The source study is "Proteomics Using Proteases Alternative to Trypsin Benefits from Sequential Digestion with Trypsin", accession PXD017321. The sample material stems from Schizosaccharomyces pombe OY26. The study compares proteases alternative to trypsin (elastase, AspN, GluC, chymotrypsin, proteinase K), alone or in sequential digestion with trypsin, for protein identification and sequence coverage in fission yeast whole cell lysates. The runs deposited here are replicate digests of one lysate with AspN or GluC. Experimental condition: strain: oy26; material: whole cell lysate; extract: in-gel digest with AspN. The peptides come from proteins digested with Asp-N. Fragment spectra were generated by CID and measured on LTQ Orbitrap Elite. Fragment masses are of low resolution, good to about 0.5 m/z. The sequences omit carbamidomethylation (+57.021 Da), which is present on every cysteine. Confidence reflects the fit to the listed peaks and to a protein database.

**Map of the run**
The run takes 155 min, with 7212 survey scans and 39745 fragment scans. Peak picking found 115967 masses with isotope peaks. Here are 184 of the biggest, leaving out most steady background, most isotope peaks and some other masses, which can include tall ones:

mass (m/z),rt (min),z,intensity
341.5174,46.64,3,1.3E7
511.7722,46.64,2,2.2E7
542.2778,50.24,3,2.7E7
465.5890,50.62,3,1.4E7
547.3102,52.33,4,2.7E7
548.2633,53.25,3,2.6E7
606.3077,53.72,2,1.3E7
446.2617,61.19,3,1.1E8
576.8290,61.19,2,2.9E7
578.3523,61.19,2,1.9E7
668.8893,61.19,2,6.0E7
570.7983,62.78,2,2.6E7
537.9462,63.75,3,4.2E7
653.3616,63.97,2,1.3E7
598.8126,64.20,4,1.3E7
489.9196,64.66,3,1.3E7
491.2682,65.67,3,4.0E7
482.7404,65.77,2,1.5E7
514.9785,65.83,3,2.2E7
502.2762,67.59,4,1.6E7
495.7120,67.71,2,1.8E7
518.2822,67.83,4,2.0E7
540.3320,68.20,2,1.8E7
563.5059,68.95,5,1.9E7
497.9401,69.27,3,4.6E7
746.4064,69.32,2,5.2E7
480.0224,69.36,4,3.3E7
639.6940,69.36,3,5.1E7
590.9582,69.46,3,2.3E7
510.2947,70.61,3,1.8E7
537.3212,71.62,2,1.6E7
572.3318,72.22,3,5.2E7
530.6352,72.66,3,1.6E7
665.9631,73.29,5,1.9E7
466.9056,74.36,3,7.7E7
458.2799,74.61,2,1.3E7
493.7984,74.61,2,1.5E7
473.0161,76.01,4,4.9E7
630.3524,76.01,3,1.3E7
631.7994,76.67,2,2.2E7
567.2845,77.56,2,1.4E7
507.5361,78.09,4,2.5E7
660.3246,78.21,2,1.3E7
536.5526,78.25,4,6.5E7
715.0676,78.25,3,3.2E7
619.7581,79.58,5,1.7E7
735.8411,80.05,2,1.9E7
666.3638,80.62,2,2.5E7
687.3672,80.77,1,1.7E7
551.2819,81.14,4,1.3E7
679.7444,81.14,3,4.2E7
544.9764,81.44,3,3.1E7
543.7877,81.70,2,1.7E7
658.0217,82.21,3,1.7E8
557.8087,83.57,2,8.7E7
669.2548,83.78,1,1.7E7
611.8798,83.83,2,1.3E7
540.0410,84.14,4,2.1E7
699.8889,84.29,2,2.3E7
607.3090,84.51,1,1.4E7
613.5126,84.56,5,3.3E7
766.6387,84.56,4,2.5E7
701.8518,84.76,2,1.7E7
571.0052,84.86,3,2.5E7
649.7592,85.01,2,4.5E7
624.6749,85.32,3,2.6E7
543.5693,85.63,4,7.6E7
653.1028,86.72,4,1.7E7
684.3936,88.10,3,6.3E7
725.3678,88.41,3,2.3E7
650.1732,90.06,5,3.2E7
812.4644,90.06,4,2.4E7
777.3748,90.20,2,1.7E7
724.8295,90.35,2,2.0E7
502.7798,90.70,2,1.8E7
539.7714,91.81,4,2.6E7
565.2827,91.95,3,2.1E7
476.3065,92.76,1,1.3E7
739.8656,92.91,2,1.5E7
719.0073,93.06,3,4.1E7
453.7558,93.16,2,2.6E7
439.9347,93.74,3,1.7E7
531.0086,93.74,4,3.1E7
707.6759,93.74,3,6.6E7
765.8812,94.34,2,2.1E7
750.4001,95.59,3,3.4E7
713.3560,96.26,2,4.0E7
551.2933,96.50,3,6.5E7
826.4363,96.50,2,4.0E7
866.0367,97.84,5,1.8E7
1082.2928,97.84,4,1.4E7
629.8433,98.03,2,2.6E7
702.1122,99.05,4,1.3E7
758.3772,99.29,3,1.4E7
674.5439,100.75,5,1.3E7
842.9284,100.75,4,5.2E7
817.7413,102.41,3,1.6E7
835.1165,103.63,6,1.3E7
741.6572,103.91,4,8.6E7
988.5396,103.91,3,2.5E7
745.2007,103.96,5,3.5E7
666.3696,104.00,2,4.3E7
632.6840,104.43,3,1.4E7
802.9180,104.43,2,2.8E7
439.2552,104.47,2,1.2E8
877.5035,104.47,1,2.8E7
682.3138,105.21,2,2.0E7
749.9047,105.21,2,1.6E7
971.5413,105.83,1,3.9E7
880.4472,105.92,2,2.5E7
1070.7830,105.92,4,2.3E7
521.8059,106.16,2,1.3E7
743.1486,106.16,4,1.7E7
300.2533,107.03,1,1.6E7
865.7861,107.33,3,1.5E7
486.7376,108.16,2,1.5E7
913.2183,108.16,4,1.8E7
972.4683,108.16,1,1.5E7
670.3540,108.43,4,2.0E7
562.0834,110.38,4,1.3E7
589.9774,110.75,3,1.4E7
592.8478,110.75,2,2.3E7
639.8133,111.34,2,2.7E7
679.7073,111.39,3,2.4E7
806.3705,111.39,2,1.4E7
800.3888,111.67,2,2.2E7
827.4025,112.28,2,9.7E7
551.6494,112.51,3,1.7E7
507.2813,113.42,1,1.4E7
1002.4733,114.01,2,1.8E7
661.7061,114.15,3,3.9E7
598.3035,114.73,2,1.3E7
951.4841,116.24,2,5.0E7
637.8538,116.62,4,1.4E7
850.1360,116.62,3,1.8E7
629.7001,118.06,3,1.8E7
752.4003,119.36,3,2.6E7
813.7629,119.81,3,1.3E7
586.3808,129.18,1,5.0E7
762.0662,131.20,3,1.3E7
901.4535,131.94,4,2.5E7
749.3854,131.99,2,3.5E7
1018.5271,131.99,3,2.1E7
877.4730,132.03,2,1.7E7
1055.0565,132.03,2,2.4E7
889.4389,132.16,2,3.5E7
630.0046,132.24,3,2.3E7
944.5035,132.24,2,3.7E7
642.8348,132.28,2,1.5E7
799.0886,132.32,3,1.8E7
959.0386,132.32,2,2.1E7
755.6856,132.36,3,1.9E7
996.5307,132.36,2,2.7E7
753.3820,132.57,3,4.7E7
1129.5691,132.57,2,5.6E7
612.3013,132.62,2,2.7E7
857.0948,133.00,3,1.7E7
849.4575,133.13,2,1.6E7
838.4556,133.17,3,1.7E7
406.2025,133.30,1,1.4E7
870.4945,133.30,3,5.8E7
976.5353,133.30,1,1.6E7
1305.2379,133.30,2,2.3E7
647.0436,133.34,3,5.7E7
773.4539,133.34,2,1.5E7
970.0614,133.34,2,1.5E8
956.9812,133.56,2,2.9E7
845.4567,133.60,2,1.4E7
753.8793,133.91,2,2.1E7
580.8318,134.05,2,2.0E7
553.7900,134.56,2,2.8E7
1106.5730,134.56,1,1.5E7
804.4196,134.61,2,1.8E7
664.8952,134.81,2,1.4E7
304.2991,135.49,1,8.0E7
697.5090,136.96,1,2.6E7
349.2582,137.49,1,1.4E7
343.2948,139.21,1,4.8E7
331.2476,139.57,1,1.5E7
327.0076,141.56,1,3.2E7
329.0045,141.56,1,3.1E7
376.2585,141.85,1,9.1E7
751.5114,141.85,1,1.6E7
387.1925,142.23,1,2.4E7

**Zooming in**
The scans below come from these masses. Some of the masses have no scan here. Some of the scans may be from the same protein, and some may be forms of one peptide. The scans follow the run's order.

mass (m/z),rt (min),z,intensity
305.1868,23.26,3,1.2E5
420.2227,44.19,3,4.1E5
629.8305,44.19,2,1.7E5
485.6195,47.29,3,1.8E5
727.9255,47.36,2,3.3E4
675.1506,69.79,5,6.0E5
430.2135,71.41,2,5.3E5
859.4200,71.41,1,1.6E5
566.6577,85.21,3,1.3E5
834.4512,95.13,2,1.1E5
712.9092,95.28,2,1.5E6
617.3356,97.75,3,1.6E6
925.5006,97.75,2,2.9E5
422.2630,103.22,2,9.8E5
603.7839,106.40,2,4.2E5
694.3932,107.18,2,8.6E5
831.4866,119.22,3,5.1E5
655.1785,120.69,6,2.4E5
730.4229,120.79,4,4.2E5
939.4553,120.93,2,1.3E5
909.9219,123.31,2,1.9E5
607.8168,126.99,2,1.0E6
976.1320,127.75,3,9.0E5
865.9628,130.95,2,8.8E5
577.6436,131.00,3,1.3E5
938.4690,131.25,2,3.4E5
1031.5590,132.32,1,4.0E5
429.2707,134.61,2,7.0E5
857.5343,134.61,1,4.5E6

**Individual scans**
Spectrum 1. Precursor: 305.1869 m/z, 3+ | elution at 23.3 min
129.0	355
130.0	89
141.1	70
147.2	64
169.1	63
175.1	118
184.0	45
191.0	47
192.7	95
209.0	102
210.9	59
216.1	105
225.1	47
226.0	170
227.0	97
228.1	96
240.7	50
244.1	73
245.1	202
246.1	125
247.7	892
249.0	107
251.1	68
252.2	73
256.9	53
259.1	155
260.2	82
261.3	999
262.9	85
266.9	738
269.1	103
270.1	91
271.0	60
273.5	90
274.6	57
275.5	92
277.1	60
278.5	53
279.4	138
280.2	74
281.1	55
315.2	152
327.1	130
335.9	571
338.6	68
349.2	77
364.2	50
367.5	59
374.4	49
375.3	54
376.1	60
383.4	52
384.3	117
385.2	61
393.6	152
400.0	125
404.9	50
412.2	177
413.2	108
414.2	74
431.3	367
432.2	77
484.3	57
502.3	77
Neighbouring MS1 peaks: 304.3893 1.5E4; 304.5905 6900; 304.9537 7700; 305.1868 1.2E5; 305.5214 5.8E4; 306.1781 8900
Peptide: DKAPAGKVK
Confidence: 99%
Protein: Acetyl-CoA carboxylase (cut6, P78820)
Identified fragments: 147.2 = y1 +K | 374.4 = y3 +KV | 431.3 = y4 +G | 502.3 = y5 +A | 335.9 = y7²⁺ +AP | 400.0 = y8²⁺ +K | 266.9 = y8³⁺ | 244.1 = b2 +DK | 315.2 = b3 +A | 412.2 = b4 +P | 384.3 = b8²⁺ | 129.0 = y1-H2O | 226.0 = b2-H2O | 216.1 = y4²⁺ or a2 | 432.2 = y4 13C

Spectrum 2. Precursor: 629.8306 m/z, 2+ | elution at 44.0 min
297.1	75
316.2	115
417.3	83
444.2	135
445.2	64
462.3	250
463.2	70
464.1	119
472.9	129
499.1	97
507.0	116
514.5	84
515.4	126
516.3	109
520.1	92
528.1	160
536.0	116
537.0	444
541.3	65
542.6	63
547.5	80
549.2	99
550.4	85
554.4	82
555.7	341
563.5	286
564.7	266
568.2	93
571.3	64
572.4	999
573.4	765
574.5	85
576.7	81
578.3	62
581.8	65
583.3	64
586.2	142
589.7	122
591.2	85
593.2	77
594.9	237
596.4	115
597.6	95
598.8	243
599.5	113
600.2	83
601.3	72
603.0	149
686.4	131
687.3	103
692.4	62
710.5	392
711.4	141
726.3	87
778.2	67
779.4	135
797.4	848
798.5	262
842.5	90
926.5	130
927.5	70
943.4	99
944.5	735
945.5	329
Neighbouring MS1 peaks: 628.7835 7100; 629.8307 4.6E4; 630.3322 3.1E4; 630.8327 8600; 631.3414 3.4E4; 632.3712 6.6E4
Peptide: DAKFSHRTPSL
Confidence: 99%
Protein: Acetyl-CoA carboxylase (cut6, P78820)
Identified fragments: 316.2 = y3 +PSL | 417.3 = y4 +T | 573.4 = y5 +R | 710.5 = y6 +H | 797.4 = y7 +S | 944.5 = y8 +F | 472.9 = y8²⁺ | 537.0 = y9²⁺ +K | 572.4 = y10²⁺ +A | 462.3 = b4 | 549.2 = b5 +S | 686.4 = b6 +H | 842.5 = b7 +R | 943.4 = b8 +T | 692.4 = y6-H2O | 297.1 = b3-H2O | 444.2 = b4-H2O | 926.5 = b8-NH3 or y8-H2O | 463.2 = b4 13C | 574.5 = y5 13C | 711.4 = y6 13C | 798.5 = y7 13C | 945.5 = y8 13C

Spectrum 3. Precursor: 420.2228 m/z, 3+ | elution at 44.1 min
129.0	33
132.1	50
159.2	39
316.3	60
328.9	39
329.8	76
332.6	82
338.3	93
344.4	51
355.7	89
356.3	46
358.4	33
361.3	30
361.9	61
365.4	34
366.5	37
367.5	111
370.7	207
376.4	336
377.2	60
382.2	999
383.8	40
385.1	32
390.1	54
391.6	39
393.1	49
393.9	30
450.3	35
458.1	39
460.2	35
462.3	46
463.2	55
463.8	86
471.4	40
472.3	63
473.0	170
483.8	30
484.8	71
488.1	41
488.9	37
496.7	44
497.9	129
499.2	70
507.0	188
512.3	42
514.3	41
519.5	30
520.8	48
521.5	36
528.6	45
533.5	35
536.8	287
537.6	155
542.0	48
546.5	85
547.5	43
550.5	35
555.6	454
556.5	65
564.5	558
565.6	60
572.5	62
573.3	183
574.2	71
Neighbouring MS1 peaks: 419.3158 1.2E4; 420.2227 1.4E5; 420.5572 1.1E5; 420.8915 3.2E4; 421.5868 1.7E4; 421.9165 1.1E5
Same neutral mass as scan 2, in a different charge state and at about the same time. Shared peaks include that scan's b4, y3, y5, y8²⁺ and y9²⁺.
Peptide: DAKFSHRTPSL
Confidence: 99%
Protein: Acetyl-CoA carboxylase (cut6, P78820)
Identified fragments: 132.1 = y1 +L | 316.3 = y3 +PS | 573.3 = y5 +RT | 355.7 = y6²⁺ +H | 473.0 = y8²⁺ +FS | 536.8 = y9²⁺ +K | 382.2 = y10³⁺ +A | 462.3 = b4 | 564.5 = b10²⁺ | 555.6 = b10-H2O²⁺ | 574.2 = y5 13C

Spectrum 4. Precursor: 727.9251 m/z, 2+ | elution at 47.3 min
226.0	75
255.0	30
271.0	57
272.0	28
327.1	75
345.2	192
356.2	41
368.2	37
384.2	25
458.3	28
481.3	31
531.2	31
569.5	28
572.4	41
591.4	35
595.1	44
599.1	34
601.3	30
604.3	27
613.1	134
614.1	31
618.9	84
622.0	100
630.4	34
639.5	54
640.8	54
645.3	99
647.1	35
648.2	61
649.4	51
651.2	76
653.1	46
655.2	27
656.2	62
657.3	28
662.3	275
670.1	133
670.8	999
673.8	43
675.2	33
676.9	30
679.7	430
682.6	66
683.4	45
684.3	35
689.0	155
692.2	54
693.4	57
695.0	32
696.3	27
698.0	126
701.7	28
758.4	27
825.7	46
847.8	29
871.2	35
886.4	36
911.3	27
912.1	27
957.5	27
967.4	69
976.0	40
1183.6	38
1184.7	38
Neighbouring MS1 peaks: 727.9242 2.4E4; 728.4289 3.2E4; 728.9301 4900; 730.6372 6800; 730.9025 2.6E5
Peptide: DRLIAQKVTSARP
Confidence: 99%
Protein: Acetyl-CoA carboxylase (cut6, P78820)
Identified fragments: 531.2 = y5 | 630.4 = y6 +V | 758.4 = y7 +K | 957.5 = y9 +AQ | 569.5 = b5 | 825.7 = b7 +QK | 368.2 = b3-NH3 | 481.3 = b4-NH3 | 670.8 = y12²⁺ or b12²⁺

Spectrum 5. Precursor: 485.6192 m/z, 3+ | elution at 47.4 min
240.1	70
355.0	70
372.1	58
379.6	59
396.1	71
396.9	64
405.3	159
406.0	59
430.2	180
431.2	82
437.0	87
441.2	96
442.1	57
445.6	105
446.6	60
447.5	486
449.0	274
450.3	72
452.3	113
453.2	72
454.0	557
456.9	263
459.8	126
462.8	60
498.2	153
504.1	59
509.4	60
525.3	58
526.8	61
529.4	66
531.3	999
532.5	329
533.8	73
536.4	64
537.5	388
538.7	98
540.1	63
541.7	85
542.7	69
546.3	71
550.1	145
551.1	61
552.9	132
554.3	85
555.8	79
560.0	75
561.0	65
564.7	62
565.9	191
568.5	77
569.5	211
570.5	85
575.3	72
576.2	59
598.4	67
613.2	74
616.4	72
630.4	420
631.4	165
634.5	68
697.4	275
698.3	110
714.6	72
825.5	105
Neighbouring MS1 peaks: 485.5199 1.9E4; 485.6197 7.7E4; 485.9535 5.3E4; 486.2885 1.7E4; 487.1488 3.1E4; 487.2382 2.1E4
Same neutral mass as scan 4, in a different charge state and at about the same time. The peaks in common include that scan's b5, b7, y5 and y6.
Peptide: DRLIAQKVTSARP
Confidence: 99%
Protein: Acetyl-CoA carboxylase (cut6, P78820)
Identified fragments: 430.2 = y4 | 531.3 = y5 +T | 630.4 = y6 +V | 498.2 = b4 | 569.5 = b5 +A | 697.4 = b6 +Q | 825.5 = b7 +K | 462.8 = b8²⁺ +V | 454.0 = b8-H2O²⁺ | 447.5 = y12³⁺ or b12³⁺ | 532.5 = y5 13C | 570.5 = b5 13C | 631.4 = y6 13C | 698.3 = b6 13C

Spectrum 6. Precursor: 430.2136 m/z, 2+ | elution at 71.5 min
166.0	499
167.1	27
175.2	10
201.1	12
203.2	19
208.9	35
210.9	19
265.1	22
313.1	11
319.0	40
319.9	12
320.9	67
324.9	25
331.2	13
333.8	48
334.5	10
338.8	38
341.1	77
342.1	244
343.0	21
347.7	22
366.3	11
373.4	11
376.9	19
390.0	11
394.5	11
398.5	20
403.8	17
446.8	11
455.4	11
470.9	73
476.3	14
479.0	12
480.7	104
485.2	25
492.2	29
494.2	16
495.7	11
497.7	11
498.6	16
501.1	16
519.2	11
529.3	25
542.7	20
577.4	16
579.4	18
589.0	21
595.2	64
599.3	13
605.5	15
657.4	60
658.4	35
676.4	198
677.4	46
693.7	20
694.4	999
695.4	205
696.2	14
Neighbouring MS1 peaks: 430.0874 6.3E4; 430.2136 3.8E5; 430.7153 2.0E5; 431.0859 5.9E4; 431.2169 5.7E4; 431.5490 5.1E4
Peptide: DSKYTVF
Confidence: 99%
Protein: Acetyl-CoA carboxylase (cut6, P78820)
Identified fragments: 166.0 = y1 +F | 265.1 = y2 +V | 529.3 = y4 +YT | 657.4 = y5 +K | 595.2 = b5 | 694.4 = b6 +V | 676.4 = b6-H2O | 695.4 = b6 13C

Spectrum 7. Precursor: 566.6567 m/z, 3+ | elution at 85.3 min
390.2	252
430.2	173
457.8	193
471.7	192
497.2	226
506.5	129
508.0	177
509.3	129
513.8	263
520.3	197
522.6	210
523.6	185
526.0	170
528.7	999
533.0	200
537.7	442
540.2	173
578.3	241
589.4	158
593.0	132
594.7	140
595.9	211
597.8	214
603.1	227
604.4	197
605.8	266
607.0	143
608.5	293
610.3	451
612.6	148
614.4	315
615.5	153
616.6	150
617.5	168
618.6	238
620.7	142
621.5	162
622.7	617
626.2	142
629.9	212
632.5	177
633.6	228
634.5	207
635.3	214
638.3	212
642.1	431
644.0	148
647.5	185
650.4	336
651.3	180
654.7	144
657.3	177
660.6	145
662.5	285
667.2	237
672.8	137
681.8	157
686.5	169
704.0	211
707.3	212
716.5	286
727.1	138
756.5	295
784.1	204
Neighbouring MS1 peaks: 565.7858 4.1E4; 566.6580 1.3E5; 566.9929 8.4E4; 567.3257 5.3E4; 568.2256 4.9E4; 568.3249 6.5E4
Peptide: DGLKVHEYNVIKGLL
Confidence: 99%
Protein: Acetyl-CoA carboxylase (cut6, P78820)
Identified fragments: 430.2 = y4 | 756.5 = y7 +NVI | 650.4 = b6 | 578.3 = b10²⁺ | 784.1 = b14²⁺ | 528.7 = b9²⁺ or y14³⁺ | 651.3 = b6 13C

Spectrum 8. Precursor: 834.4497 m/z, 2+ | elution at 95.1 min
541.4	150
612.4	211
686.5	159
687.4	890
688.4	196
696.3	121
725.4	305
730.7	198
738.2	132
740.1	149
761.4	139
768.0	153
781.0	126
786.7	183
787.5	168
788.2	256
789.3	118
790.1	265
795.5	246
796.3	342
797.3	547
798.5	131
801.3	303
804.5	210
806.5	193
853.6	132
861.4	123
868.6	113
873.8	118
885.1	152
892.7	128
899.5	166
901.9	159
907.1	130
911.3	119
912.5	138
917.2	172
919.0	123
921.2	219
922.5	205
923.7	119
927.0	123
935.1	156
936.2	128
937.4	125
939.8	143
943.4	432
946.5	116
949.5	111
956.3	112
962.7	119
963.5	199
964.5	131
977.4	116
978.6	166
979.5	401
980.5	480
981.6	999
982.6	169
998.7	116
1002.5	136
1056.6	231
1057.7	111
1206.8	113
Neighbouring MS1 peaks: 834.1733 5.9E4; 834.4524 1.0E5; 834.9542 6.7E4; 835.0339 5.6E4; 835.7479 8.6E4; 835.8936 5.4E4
Peptide: DGVVQLIKQPGASLDAG
Confidence: 90%
Protein: Acetyl-CoA carboxylase (cut6, P78820)
Identified fragments: 687.4 = y8 | 943.4 = y10 +KQ | 1056.6 = y11 +I | 612.4 = b6 | 725.4 = b7 +I | 981.6 = b9 +KQ | 1206.8 = b12 +PGA | 963.5 = b9-H2O | 688.4 = y8 13C | 964.5 = b9-H2O 13C | 982.6 = b9 13C | 1057.7 = y11 13C

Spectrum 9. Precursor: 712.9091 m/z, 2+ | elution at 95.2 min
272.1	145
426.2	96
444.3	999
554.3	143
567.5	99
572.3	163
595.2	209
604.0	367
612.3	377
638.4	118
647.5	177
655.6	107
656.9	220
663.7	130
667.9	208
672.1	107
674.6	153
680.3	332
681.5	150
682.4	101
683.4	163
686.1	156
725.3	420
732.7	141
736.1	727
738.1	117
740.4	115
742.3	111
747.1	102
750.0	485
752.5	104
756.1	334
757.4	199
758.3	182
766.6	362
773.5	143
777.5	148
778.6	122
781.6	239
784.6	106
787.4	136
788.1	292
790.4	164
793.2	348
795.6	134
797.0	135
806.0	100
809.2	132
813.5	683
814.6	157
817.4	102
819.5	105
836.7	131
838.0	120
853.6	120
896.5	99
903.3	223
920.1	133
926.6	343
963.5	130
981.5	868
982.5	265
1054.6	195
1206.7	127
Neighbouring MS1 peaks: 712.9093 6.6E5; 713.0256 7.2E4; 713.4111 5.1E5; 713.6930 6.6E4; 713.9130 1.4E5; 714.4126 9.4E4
Against scan 8, this peptide measures about 243.08 Da lighter. The peaks in common include scan 8's b6, b7, b9 and b12. Moved by the same mass: that scan's y8 to 444.3 (y5 here), y11 to 813.5 (y8 here).
Peptide: DGVVQLIKQPGASL
Confidence: 99%
Protein: Acetyl-CoA carboxylase (cut6, P78820)
Identified fragments: 444.3 = y5 | 572.3 = y6 +Q | 813.5 = y8 +IK | 926.6 = y9 +L | 1054.6 = y10 +Q | 655.6 = y13²⁺ +GVV | 272.1 = b3 +DGV | 612.3 = b6 +VQL | 725.3 = b7 +I | 853.6 = b8 +K | 981.5 = b9 +Q | 1206.7 = b12 +PGA | 604.0 = b12²⁺ | 426.2 = y5-H2O | 554.3 = y6-H2O | 595.2 = b6-NH3 | 963.5 = b9-H2O | 814.6 = y8 13C | 982.5 = b9 13C

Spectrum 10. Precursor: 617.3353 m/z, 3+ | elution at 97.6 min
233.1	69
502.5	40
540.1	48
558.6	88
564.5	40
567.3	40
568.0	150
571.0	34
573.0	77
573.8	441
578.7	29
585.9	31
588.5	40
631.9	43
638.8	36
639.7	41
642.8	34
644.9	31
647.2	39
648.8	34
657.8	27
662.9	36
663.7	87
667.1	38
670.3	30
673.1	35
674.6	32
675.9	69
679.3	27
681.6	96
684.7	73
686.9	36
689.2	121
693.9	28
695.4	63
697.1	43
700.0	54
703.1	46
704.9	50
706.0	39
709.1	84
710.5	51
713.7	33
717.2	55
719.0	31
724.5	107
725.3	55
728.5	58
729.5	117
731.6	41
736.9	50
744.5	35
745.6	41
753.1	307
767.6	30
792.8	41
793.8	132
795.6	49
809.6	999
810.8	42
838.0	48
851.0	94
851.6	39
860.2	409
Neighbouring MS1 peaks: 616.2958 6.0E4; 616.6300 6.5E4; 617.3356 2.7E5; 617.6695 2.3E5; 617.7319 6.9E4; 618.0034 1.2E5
Peptide: DRLPLSRNYFNAGLTL
Confidence: 99%
Protein: Acetyl-CoA carboxylase (cut6, P78820)
Identified fragments: 233.1 = y2 +TL | 588.5 = y6 | 558.6 = b9²⁺ | 689.2 = b11²⁺ +FN | 753.1 = b13²⁺ +AG | 809.6 = b14²⁺ +L | 860.2 = b15²⁺ +T | 573.8 = b15³⁺ | 851.0 = b15-H2O²⁺ | 568.0 = b15-H2O³⁺ or b15-NH3³⁺ | 724.5 = b12²⁺ or y13-H2O²⁺

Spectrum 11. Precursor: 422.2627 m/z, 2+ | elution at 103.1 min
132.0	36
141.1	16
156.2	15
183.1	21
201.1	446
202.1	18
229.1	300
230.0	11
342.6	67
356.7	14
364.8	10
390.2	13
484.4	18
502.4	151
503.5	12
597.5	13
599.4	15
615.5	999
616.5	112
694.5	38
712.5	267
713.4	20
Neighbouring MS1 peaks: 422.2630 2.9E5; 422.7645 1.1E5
Peptide: DILKELI
Confidence: 60%
Next best: DLIKELI (prob. 30%)
I/L variants: identical fragment masses.
Protein: Acetyl-CoA carboxylase (cut6, P78820) (or a close relative)
Identified fragments under the best match: 132.0 = y1 +I | 502.4 = y4 +KEL | 615.5 = y5 +L | 229.1 = b2 +DI | 599.4 = b5 +LKE | 712.5 = b6 +L | 694.5 = b6-H2O | 201.1 = a2 | 503.5 = y4 13C | 616.5 = y5 13C | 713.4 = b6 13C

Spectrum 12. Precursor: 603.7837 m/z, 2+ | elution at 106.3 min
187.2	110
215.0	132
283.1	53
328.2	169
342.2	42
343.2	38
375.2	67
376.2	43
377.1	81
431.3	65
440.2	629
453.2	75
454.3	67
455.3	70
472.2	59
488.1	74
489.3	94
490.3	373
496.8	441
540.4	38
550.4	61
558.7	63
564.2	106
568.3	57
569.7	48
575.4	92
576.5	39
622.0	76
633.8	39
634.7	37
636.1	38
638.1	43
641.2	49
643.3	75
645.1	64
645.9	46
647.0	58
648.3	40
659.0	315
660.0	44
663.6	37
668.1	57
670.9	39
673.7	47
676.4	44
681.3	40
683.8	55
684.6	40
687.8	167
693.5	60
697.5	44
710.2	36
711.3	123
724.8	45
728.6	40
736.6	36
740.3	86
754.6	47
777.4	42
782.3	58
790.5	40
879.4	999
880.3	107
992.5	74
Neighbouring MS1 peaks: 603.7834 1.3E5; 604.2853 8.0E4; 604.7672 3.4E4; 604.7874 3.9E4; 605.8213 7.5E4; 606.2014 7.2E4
Peptide: DVLPAFFCHT
Confidence: 99%
Protein: Acetyl-CoA carboxylase (cut6, P78820)
Identified fragments: 564.2 = y4 | 711.3 = y5 +F | 782.3 = y6 +A | 879.4 = y7 +P | 440.2 = y7²⁺ | 992.5 = y8 +L | 496.8 = y8²⁺ | 215.0 = b2 +DV | 328.2 = b3 +L | 643.3 = b6 +PAF | 790.5 = b7 +F | 187.2 = a2 | 880.3 = y7 13C

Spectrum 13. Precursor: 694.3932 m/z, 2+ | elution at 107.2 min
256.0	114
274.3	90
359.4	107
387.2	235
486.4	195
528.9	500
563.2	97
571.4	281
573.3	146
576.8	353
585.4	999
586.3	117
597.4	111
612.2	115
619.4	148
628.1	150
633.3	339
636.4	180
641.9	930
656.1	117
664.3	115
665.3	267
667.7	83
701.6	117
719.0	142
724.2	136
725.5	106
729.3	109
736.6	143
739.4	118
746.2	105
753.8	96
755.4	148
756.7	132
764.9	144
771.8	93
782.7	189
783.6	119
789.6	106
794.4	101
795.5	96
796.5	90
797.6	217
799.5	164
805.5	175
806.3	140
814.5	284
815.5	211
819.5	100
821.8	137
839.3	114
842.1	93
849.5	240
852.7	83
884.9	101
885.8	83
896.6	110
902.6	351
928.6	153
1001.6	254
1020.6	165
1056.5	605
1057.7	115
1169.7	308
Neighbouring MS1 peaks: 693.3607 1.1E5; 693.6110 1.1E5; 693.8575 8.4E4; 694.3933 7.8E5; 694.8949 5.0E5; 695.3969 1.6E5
Peptide: DSAIVSKLNQILS
Confidence: 99%
Protein: Acetyl-CoA carboxylase (cut6, P78820)
Identified fragments: 902.6 = y8 | 1001.6 = y9 +V | 274.3 = b3 +DSA | 387.2 = b4 +I | 486.4 = b5 +V | 573.3 = b6 +S | 701.6 = b7 +K | 814.5 = b8 +L | 928.6 = b9 +N | 1056.5 = b10 +Q | 528.9 = b10²⁺ | 1169.7 = b11 +I | 585.4 = b11²⁺ | 641.9 = b12²⁺ +L | 256.0 = b3-H2O | 797.6 = b8-NH3 or y7-H2O | 1057.7 = b10 13C

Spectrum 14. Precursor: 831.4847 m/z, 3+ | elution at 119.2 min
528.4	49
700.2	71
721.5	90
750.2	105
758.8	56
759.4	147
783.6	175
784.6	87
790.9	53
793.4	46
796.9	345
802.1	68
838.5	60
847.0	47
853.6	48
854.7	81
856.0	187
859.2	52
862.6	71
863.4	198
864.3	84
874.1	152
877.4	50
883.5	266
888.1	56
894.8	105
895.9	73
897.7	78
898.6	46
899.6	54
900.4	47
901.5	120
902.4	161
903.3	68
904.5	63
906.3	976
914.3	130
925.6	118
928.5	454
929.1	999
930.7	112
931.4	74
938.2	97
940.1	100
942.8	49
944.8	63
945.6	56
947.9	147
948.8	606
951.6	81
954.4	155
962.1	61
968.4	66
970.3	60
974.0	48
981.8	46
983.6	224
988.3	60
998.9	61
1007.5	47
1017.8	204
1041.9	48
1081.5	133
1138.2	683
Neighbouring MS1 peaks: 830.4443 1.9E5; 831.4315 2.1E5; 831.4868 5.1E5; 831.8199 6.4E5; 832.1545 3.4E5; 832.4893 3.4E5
Peptide: DGQNLATTQQLKVQIAPLLKIIS
Confidence: 90%
Protein: Acetyl-CoA carboxylase (cut6, P78820)
Identified fragments: 783.6 = y7 | 854.7 = y8 +A | 947.9 = y17²⁺ | 528.4 = b5 | 700.2 = b7 +AT | 929.1 = b9 +TQ | 1081.5 = b20²⁺ | 796.9 = b22³⁺ +II | 951.6 = b18-H2O²⁺ | 901.5 = a9 | 784.6 = y7 13C

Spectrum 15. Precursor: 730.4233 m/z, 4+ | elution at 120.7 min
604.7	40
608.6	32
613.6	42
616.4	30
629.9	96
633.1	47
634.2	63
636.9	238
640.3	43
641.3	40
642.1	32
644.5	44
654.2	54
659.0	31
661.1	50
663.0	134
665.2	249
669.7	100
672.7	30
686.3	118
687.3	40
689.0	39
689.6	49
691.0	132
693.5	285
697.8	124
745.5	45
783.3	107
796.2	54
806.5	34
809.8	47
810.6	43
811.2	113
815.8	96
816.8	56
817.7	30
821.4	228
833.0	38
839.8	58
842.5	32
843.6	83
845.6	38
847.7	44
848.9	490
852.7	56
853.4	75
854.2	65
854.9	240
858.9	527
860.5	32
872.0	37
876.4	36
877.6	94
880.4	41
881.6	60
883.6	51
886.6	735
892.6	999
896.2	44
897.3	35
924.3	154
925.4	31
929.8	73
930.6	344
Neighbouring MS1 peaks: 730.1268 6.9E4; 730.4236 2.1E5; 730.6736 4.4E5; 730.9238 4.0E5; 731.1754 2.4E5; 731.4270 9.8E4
Peptide: DDVDKVIALALSHSRIGSKNNLLITIL
Confidence: 98%
Protein: Acetyl-CoA carboxylase (cut6, P78820)
Identified fragments: 811.2 = b15²⁺ | 669.7 = b19³⁺ | 892.6 = b25³⁺

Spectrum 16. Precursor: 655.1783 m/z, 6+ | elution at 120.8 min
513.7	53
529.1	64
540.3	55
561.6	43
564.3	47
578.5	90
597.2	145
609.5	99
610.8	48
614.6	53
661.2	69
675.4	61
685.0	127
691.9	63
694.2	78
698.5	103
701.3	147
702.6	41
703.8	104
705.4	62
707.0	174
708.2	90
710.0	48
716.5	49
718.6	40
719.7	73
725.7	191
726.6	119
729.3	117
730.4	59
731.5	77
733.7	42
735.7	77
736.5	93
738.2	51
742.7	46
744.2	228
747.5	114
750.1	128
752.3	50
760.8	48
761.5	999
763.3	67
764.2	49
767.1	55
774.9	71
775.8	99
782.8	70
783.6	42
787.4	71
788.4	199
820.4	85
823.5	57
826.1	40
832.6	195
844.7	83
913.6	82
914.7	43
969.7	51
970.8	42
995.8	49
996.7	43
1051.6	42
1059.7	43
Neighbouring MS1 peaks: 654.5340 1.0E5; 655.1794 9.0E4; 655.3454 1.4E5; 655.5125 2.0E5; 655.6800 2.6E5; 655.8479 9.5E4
Peptide: DGLKVHEYNVIKGLLEEYYNVEKLFSGINKREE
Confidence: 99%
Protein: Acetyl-CoA carboxylase (cut6, P78820)
Identified fragments: 675.4 = y5 | 788.4 = y6 +I | 725.7 = y12²⁺ | 913.6 = y15²⁺ +YNV | 707.0 = y17³⁺ +EY | 578.5 = b10²⁺ | 761.5 = b7-H2O

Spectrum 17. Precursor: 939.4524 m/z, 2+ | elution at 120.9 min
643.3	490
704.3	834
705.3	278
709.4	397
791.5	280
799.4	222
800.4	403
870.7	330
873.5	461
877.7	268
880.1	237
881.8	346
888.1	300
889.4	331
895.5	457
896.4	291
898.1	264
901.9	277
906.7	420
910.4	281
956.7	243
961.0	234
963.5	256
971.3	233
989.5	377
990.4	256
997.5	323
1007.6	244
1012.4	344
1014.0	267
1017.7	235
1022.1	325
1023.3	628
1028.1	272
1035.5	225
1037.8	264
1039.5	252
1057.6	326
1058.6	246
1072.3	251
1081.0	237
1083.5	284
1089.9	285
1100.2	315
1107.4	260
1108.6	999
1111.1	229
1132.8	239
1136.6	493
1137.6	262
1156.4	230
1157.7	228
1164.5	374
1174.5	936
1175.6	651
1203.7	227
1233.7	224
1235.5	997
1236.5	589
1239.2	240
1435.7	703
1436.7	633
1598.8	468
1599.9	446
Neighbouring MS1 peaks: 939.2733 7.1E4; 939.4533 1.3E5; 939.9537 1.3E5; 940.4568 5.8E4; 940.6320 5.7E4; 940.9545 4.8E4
Peptide: DLMKSEPSTFVSLYFN
Confidence: 99%
Protein: Acetyl-CoA carboxylase (cut6, P78820)
Identified fragments: 643.3 = y5 | 889.4 = y7 +FV | 990.4 = y8 +T | 1174.5 = y10 +PS | 881.8 = y15²⁺ | 704.3 = b6 | 989.5 = b9 +PST | 1136.6 = b10 +F | 1235.5 = b11 +V | 1435.7 = b13 +SL | 1598.8 = b14 +Y | 971.3 = b9-H2O | 705.3 = b6 13C | 1137.6 = b10 13C | 1175.6 = y10 13C | 1236.5 = b11 13C | 1436.7 = b13 13C | 1599.9 = b14 13C

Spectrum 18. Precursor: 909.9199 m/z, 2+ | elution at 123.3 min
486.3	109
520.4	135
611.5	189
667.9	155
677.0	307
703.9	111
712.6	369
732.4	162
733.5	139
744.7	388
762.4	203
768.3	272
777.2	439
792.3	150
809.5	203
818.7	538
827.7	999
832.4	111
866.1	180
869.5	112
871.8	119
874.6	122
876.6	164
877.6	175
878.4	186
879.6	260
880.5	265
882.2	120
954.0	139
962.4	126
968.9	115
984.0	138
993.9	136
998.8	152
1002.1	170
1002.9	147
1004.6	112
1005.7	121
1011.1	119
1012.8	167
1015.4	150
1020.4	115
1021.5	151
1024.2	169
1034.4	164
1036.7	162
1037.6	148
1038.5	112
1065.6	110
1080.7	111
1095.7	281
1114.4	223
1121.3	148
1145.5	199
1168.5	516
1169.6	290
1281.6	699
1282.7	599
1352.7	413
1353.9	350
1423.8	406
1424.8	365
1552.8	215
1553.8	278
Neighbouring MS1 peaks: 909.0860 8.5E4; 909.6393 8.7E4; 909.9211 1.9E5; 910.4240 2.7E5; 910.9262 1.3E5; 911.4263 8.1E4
Peptide: DSEPFRFGTMIAAETF
Confidence: 99%
Protein: Acetyl-CoA carboxylase (cut6, P78820)
Identified fragments: 744.7 = y13²⁺ | 732.4 = b6 | 879.6 = b7 +F | 1168.5 = b10 +GTM | 1281.6 = b11 +I | 1352.7 = b12 +A | 677.0 = b12²⁺ | 1423.8 = b13 +A | 712.6 = b13²⁺ | 1552.8 = b14 +E | 827.7 = b15²⁺ +T | 520.4 = y5-H2O | 1169.6 = b10 13C | 1282.7 = b11 13C | 1353.9 = b12 13C | 1424.8 = b13 13C

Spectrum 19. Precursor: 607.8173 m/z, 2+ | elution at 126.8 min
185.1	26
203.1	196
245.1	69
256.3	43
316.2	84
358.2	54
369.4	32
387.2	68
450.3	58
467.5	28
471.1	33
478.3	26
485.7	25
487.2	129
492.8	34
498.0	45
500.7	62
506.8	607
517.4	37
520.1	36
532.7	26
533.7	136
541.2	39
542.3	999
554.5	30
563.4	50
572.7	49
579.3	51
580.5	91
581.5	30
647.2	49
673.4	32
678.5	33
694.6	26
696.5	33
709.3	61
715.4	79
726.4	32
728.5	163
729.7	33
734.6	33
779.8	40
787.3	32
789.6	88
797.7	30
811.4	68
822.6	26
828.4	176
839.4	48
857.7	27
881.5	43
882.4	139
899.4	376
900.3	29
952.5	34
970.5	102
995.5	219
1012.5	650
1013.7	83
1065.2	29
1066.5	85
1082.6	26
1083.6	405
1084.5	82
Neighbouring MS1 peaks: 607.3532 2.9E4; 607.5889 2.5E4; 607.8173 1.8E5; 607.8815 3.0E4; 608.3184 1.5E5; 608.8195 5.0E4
Peptide: DELENNLALAI
Confidence: 99%
Protein: Acetyl-CoA carboxylase (cut6, P78820)
Identified fragments: 203.1 = y2 +AI | 316.2 = y3 +L | 387.2 = y4 +A | 728.5 = y7 +NNL | 970.5 = y9 +LE | 245.1 = b2 +DE | 358.2 = b3 +L | 487.2 = b4 +E | 715.4 = b6 +NN | 828.4 = b7 +L | 899.4 = b8 +A | 1012.5 = b9 +L | 1083.6 = b10 +A | 839.4 = y8-H2O | 952.5 = y9-H2O | 1082.6 = y10-NH3 | 811.4 = b7-NH3 | 881.5 = b8-H2O | 882.4 = b8-NH3 | 995.5 = b9-NH3 | 1066.5 = b10-NH3 | 900.3 = b8 13C | 1013.7 = b9 13C | 1084.5 = b10 13C

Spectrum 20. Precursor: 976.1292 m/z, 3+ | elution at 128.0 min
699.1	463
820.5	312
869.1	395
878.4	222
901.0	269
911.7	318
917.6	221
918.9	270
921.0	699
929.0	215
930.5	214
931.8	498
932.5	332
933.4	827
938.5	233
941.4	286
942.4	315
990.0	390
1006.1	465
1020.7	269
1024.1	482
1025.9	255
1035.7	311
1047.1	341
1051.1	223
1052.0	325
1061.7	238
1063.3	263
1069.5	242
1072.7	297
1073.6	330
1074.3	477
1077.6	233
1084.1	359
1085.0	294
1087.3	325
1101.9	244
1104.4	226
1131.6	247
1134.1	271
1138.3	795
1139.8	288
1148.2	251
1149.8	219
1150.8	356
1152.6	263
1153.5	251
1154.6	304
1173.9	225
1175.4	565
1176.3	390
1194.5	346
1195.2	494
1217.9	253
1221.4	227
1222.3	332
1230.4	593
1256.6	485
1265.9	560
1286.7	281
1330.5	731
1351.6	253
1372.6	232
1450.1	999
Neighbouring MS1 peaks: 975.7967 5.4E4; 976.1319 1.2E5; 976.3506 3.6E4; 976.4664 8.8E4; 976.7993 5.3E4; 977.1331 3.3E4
Peptide: DLSWYVNKTDSEPFRFGTMIAAETF picked at isotope +1
Confidence: 65%
Next best: DLSWYVN[Deamidated]KTDSEPFRFGTMIAAETF (prob. 20%); none of these (prob. 15%)
The extra dalton could be deamidation or an isotope peak.
Protein: Acetyl-CoA carboxylase (cut6, P78820)
Identified fragments under the best match: 1087.3 = y10 | 878.4 = b7 | 1138.3 = b19²⁺ | 1194.5 = b20²⁺ +I | 1230.4 = b21²⁺ +A | 1265.9 = b22²⁺ +A | 1330.5 = b23²⁺ +E | 921.0 = b24³⁺ +T | 1069.5 = y10-H2O | 1072.7 = b18²⁺ or y19-H2O²⁺

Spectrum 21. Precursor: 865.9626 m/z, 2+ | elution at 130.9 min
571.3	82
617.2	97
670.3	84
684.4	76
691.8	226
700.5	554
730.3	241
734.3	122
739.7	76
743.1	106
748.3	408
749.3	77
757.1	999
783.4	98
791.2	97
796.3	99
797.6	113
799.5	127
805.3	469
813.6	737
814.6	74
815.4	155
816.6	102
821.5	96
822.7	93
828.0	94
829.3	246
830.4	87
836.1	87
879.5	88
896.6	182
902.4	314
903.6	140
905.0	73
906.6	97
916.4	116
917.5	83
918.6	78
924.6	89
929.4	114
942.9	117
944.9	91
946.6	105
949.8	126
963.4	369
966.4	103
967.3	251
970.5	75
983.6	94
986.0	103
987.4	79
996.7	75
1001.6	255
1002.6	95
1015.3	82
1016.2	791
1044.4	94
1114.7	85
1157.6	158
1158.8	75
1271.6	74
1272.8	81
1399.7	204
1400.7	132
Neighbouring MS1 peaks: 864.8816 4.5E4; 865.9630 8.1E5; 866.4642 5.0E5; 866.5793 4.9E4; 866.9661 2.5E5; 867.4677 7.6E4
Against scan 13, this peptide measures about 343.14 Da heavier. The peaks in common include scan 13's y8 and y9. Shifted by that mass: that scan's b3 to 617.2 (b6 here), b4 to 730.3 (b7 here), b5 to 829.3 (b8 here), b6 to 916.4 (b9 here), b7 to 1044.4 (b10 here).
Peptide: DLDDSAIVSKLNQILS
Confidence: 99%
Protein: Acetyl-CoA carboxylase (cut6, P78820)
Identified fragments: 815.4 = y7 | 902.4 = y8 +S | 1001.6 = y9 +V | 1114.7 = y10 +I | 1272.8 = y12 +SA | 617.2 = b6 | 730.3 = b7 +I | 829.3 = b8 +V | 916.4 = b9 +S | 1044.4 = b10 +K | 1157.6 = b11 +L | 1271.6 = b12 +N | 1399.7 = b13 +Q | 700.5 = b13²⁺ | 757.1 = b14²⁺ +I | 813.6 = b15²⁺ +L | 670.3 = y6-NH3 | 983.6 = y9-H2O | 816.6 = y7 13C | 830.4 = b8 13C | 903.6 = y8 13C | 917.5 = b9 13C | 1002.6 = y9 13C | 1158.8 = b11 13C | 1400.7 = b13 13C

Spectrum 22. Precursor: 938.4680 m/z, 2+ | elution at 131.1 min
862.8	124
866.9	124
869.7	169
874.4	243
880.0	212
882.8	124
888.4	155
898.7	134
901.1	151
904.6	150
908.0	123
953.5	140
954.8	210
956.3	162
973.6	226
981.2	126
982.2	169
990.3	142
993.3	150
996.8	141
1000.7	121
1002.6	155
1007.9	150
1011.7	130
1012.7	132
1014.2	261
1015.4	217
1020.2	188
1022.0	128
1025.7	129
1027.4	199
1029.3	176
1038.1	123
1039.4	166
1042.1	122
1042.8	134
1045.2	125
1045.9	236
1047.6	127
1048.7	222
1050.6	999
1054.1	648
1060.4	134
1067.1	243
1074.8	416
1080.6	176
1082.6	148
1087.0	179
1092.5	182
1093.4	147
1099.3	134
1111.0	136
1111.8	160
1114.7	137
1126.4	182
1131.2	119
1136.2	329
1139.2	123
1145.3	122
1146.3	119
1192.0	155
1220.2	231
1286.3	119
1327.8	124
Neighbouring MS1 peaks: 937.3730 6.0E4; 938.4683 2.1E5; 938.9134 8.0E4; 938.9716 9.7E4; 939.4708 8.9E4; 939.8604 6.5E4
Peptide: unidentified

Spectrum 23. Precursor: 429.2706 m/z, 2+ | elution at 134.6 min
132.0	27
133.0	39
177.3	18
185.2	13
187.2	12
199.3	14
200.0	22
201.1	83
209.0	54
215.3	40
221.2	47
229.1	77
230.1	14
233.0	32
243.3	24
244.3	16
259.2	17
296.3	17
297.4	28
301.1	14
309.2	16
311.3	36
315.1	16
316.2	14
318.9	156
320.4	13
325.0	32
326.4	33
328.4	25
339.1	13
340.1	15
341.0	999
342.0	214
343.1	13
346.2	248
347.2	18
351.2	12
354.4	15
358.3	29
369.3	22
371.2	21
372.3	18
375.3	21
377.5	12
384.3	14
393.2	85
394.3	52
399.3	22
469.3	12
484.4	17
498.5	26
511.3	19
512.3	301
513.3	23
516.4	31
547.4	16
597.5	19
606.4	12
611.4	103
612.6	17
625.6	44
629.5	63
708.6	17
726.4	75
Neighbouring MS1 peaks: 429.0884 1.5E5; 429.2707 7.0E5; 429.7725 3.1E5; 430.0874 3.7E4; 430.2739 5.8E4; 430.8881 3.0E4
Peptide: DILGILTL
Confidence: 99%
Protein: Acetyl-CoA carboxylase (cut6, P78820)
Identified fragments: 132.0 = y1 +L | 233.0 = y2 +T | 346.2 = y3 +L | 516.4 = y5 +GI | 629.5 = y6 +L | 229.1 = b2 +DI | 399.3 = b4 +LG | 512.3 = b5 +I | 726.4 = b7 +LT | 611.4 = y6-H2O | 201.1 = a2 | 371.2 = a4 | 513.3 = b5 13C | 612.6 = y6-H2O 13C

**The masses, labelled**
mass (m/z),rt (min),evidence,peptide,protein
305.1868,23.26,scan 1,DKAPAGKVK,cut6
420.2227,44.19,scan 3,DAKFSHRTPSL,cut6
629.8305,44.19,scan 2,DAKFSHRTPSL,cut6
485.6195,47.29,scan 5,DRLIAQKVTSARP,cut6
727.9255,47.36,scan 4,DRLIAQKVTSARP,cut6
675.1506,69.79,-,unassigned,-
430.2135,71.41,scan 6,DSKYTVF,cut6
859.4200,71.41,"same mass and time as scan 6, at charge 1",DSKYTVF,cut6
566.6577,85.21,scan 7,DGLKVHEYNVIKGLL,cut6
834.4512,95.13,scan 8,DGVVQLIKQPGASLDAG,cut6
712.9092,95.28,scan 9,DGVVQLIKQPGASL,cut6
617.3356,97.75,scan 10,DRLPLSRNYFNAGLTL,cut6
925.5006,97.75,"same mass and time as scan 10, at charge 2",DRLPLSRNYFNAGLTL,cut6
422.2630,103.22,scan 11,DILKELI (I or L uncertain),cut6 (or a close relative)
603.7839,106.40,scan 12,DVLPAFFCHT,cut6
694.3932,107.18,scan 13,DSAIVSKLNQILS,cut6
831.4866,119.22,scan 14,DGQNLATTQQLKVQIAPLLKIIS,cut6
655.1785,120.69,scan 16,DGLKVHEYNVIKGLLEEYYNVEKLFSGINKREE,cut6
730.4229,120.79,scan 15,DDVDKVIALALSHSRIGSKNNLLITIL,cut6
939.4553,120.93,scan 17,DLMKSEPSTFVSLYFN,cut6
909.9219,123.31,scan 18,DSEPFRFGTMIAAETF,cut6
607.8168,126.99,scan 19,DELENNLALAI,cut6
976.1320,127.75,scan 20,DLSWYVNKTDSEPFRFGTMIAAETF picked at isotope +1 (uncertain),cut6
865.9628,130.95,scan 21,DLDDSAIVSKLNQILS,cut6
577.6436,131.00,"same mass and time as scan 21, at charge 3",DLDDSAIVSKLNQILS,cut6
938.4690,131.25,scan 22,unassigned,-
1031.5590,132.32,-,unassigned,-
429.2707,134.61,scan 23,DILGILTL,cut6
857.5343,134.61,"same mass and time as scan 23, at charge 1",DILGILTL,cut6

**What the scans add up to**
- Scans 1, 2, 3, 4, 5, 6, 7, 8, 9, 10, 11, 12, 13, 14, 15, 16, 17, 18, 19, 20, 21 and 23: 20 peptides of Acetyl-CoA carboxylase (cut6, P78820). These scans cover residues 49-57, 573-585, 755-779, 900-922, 926-958, 970-1012, 1067-1101, 1182-1233 and 1260-1275 of its 2280 residues. 1 of the peptides could also come from a close relative.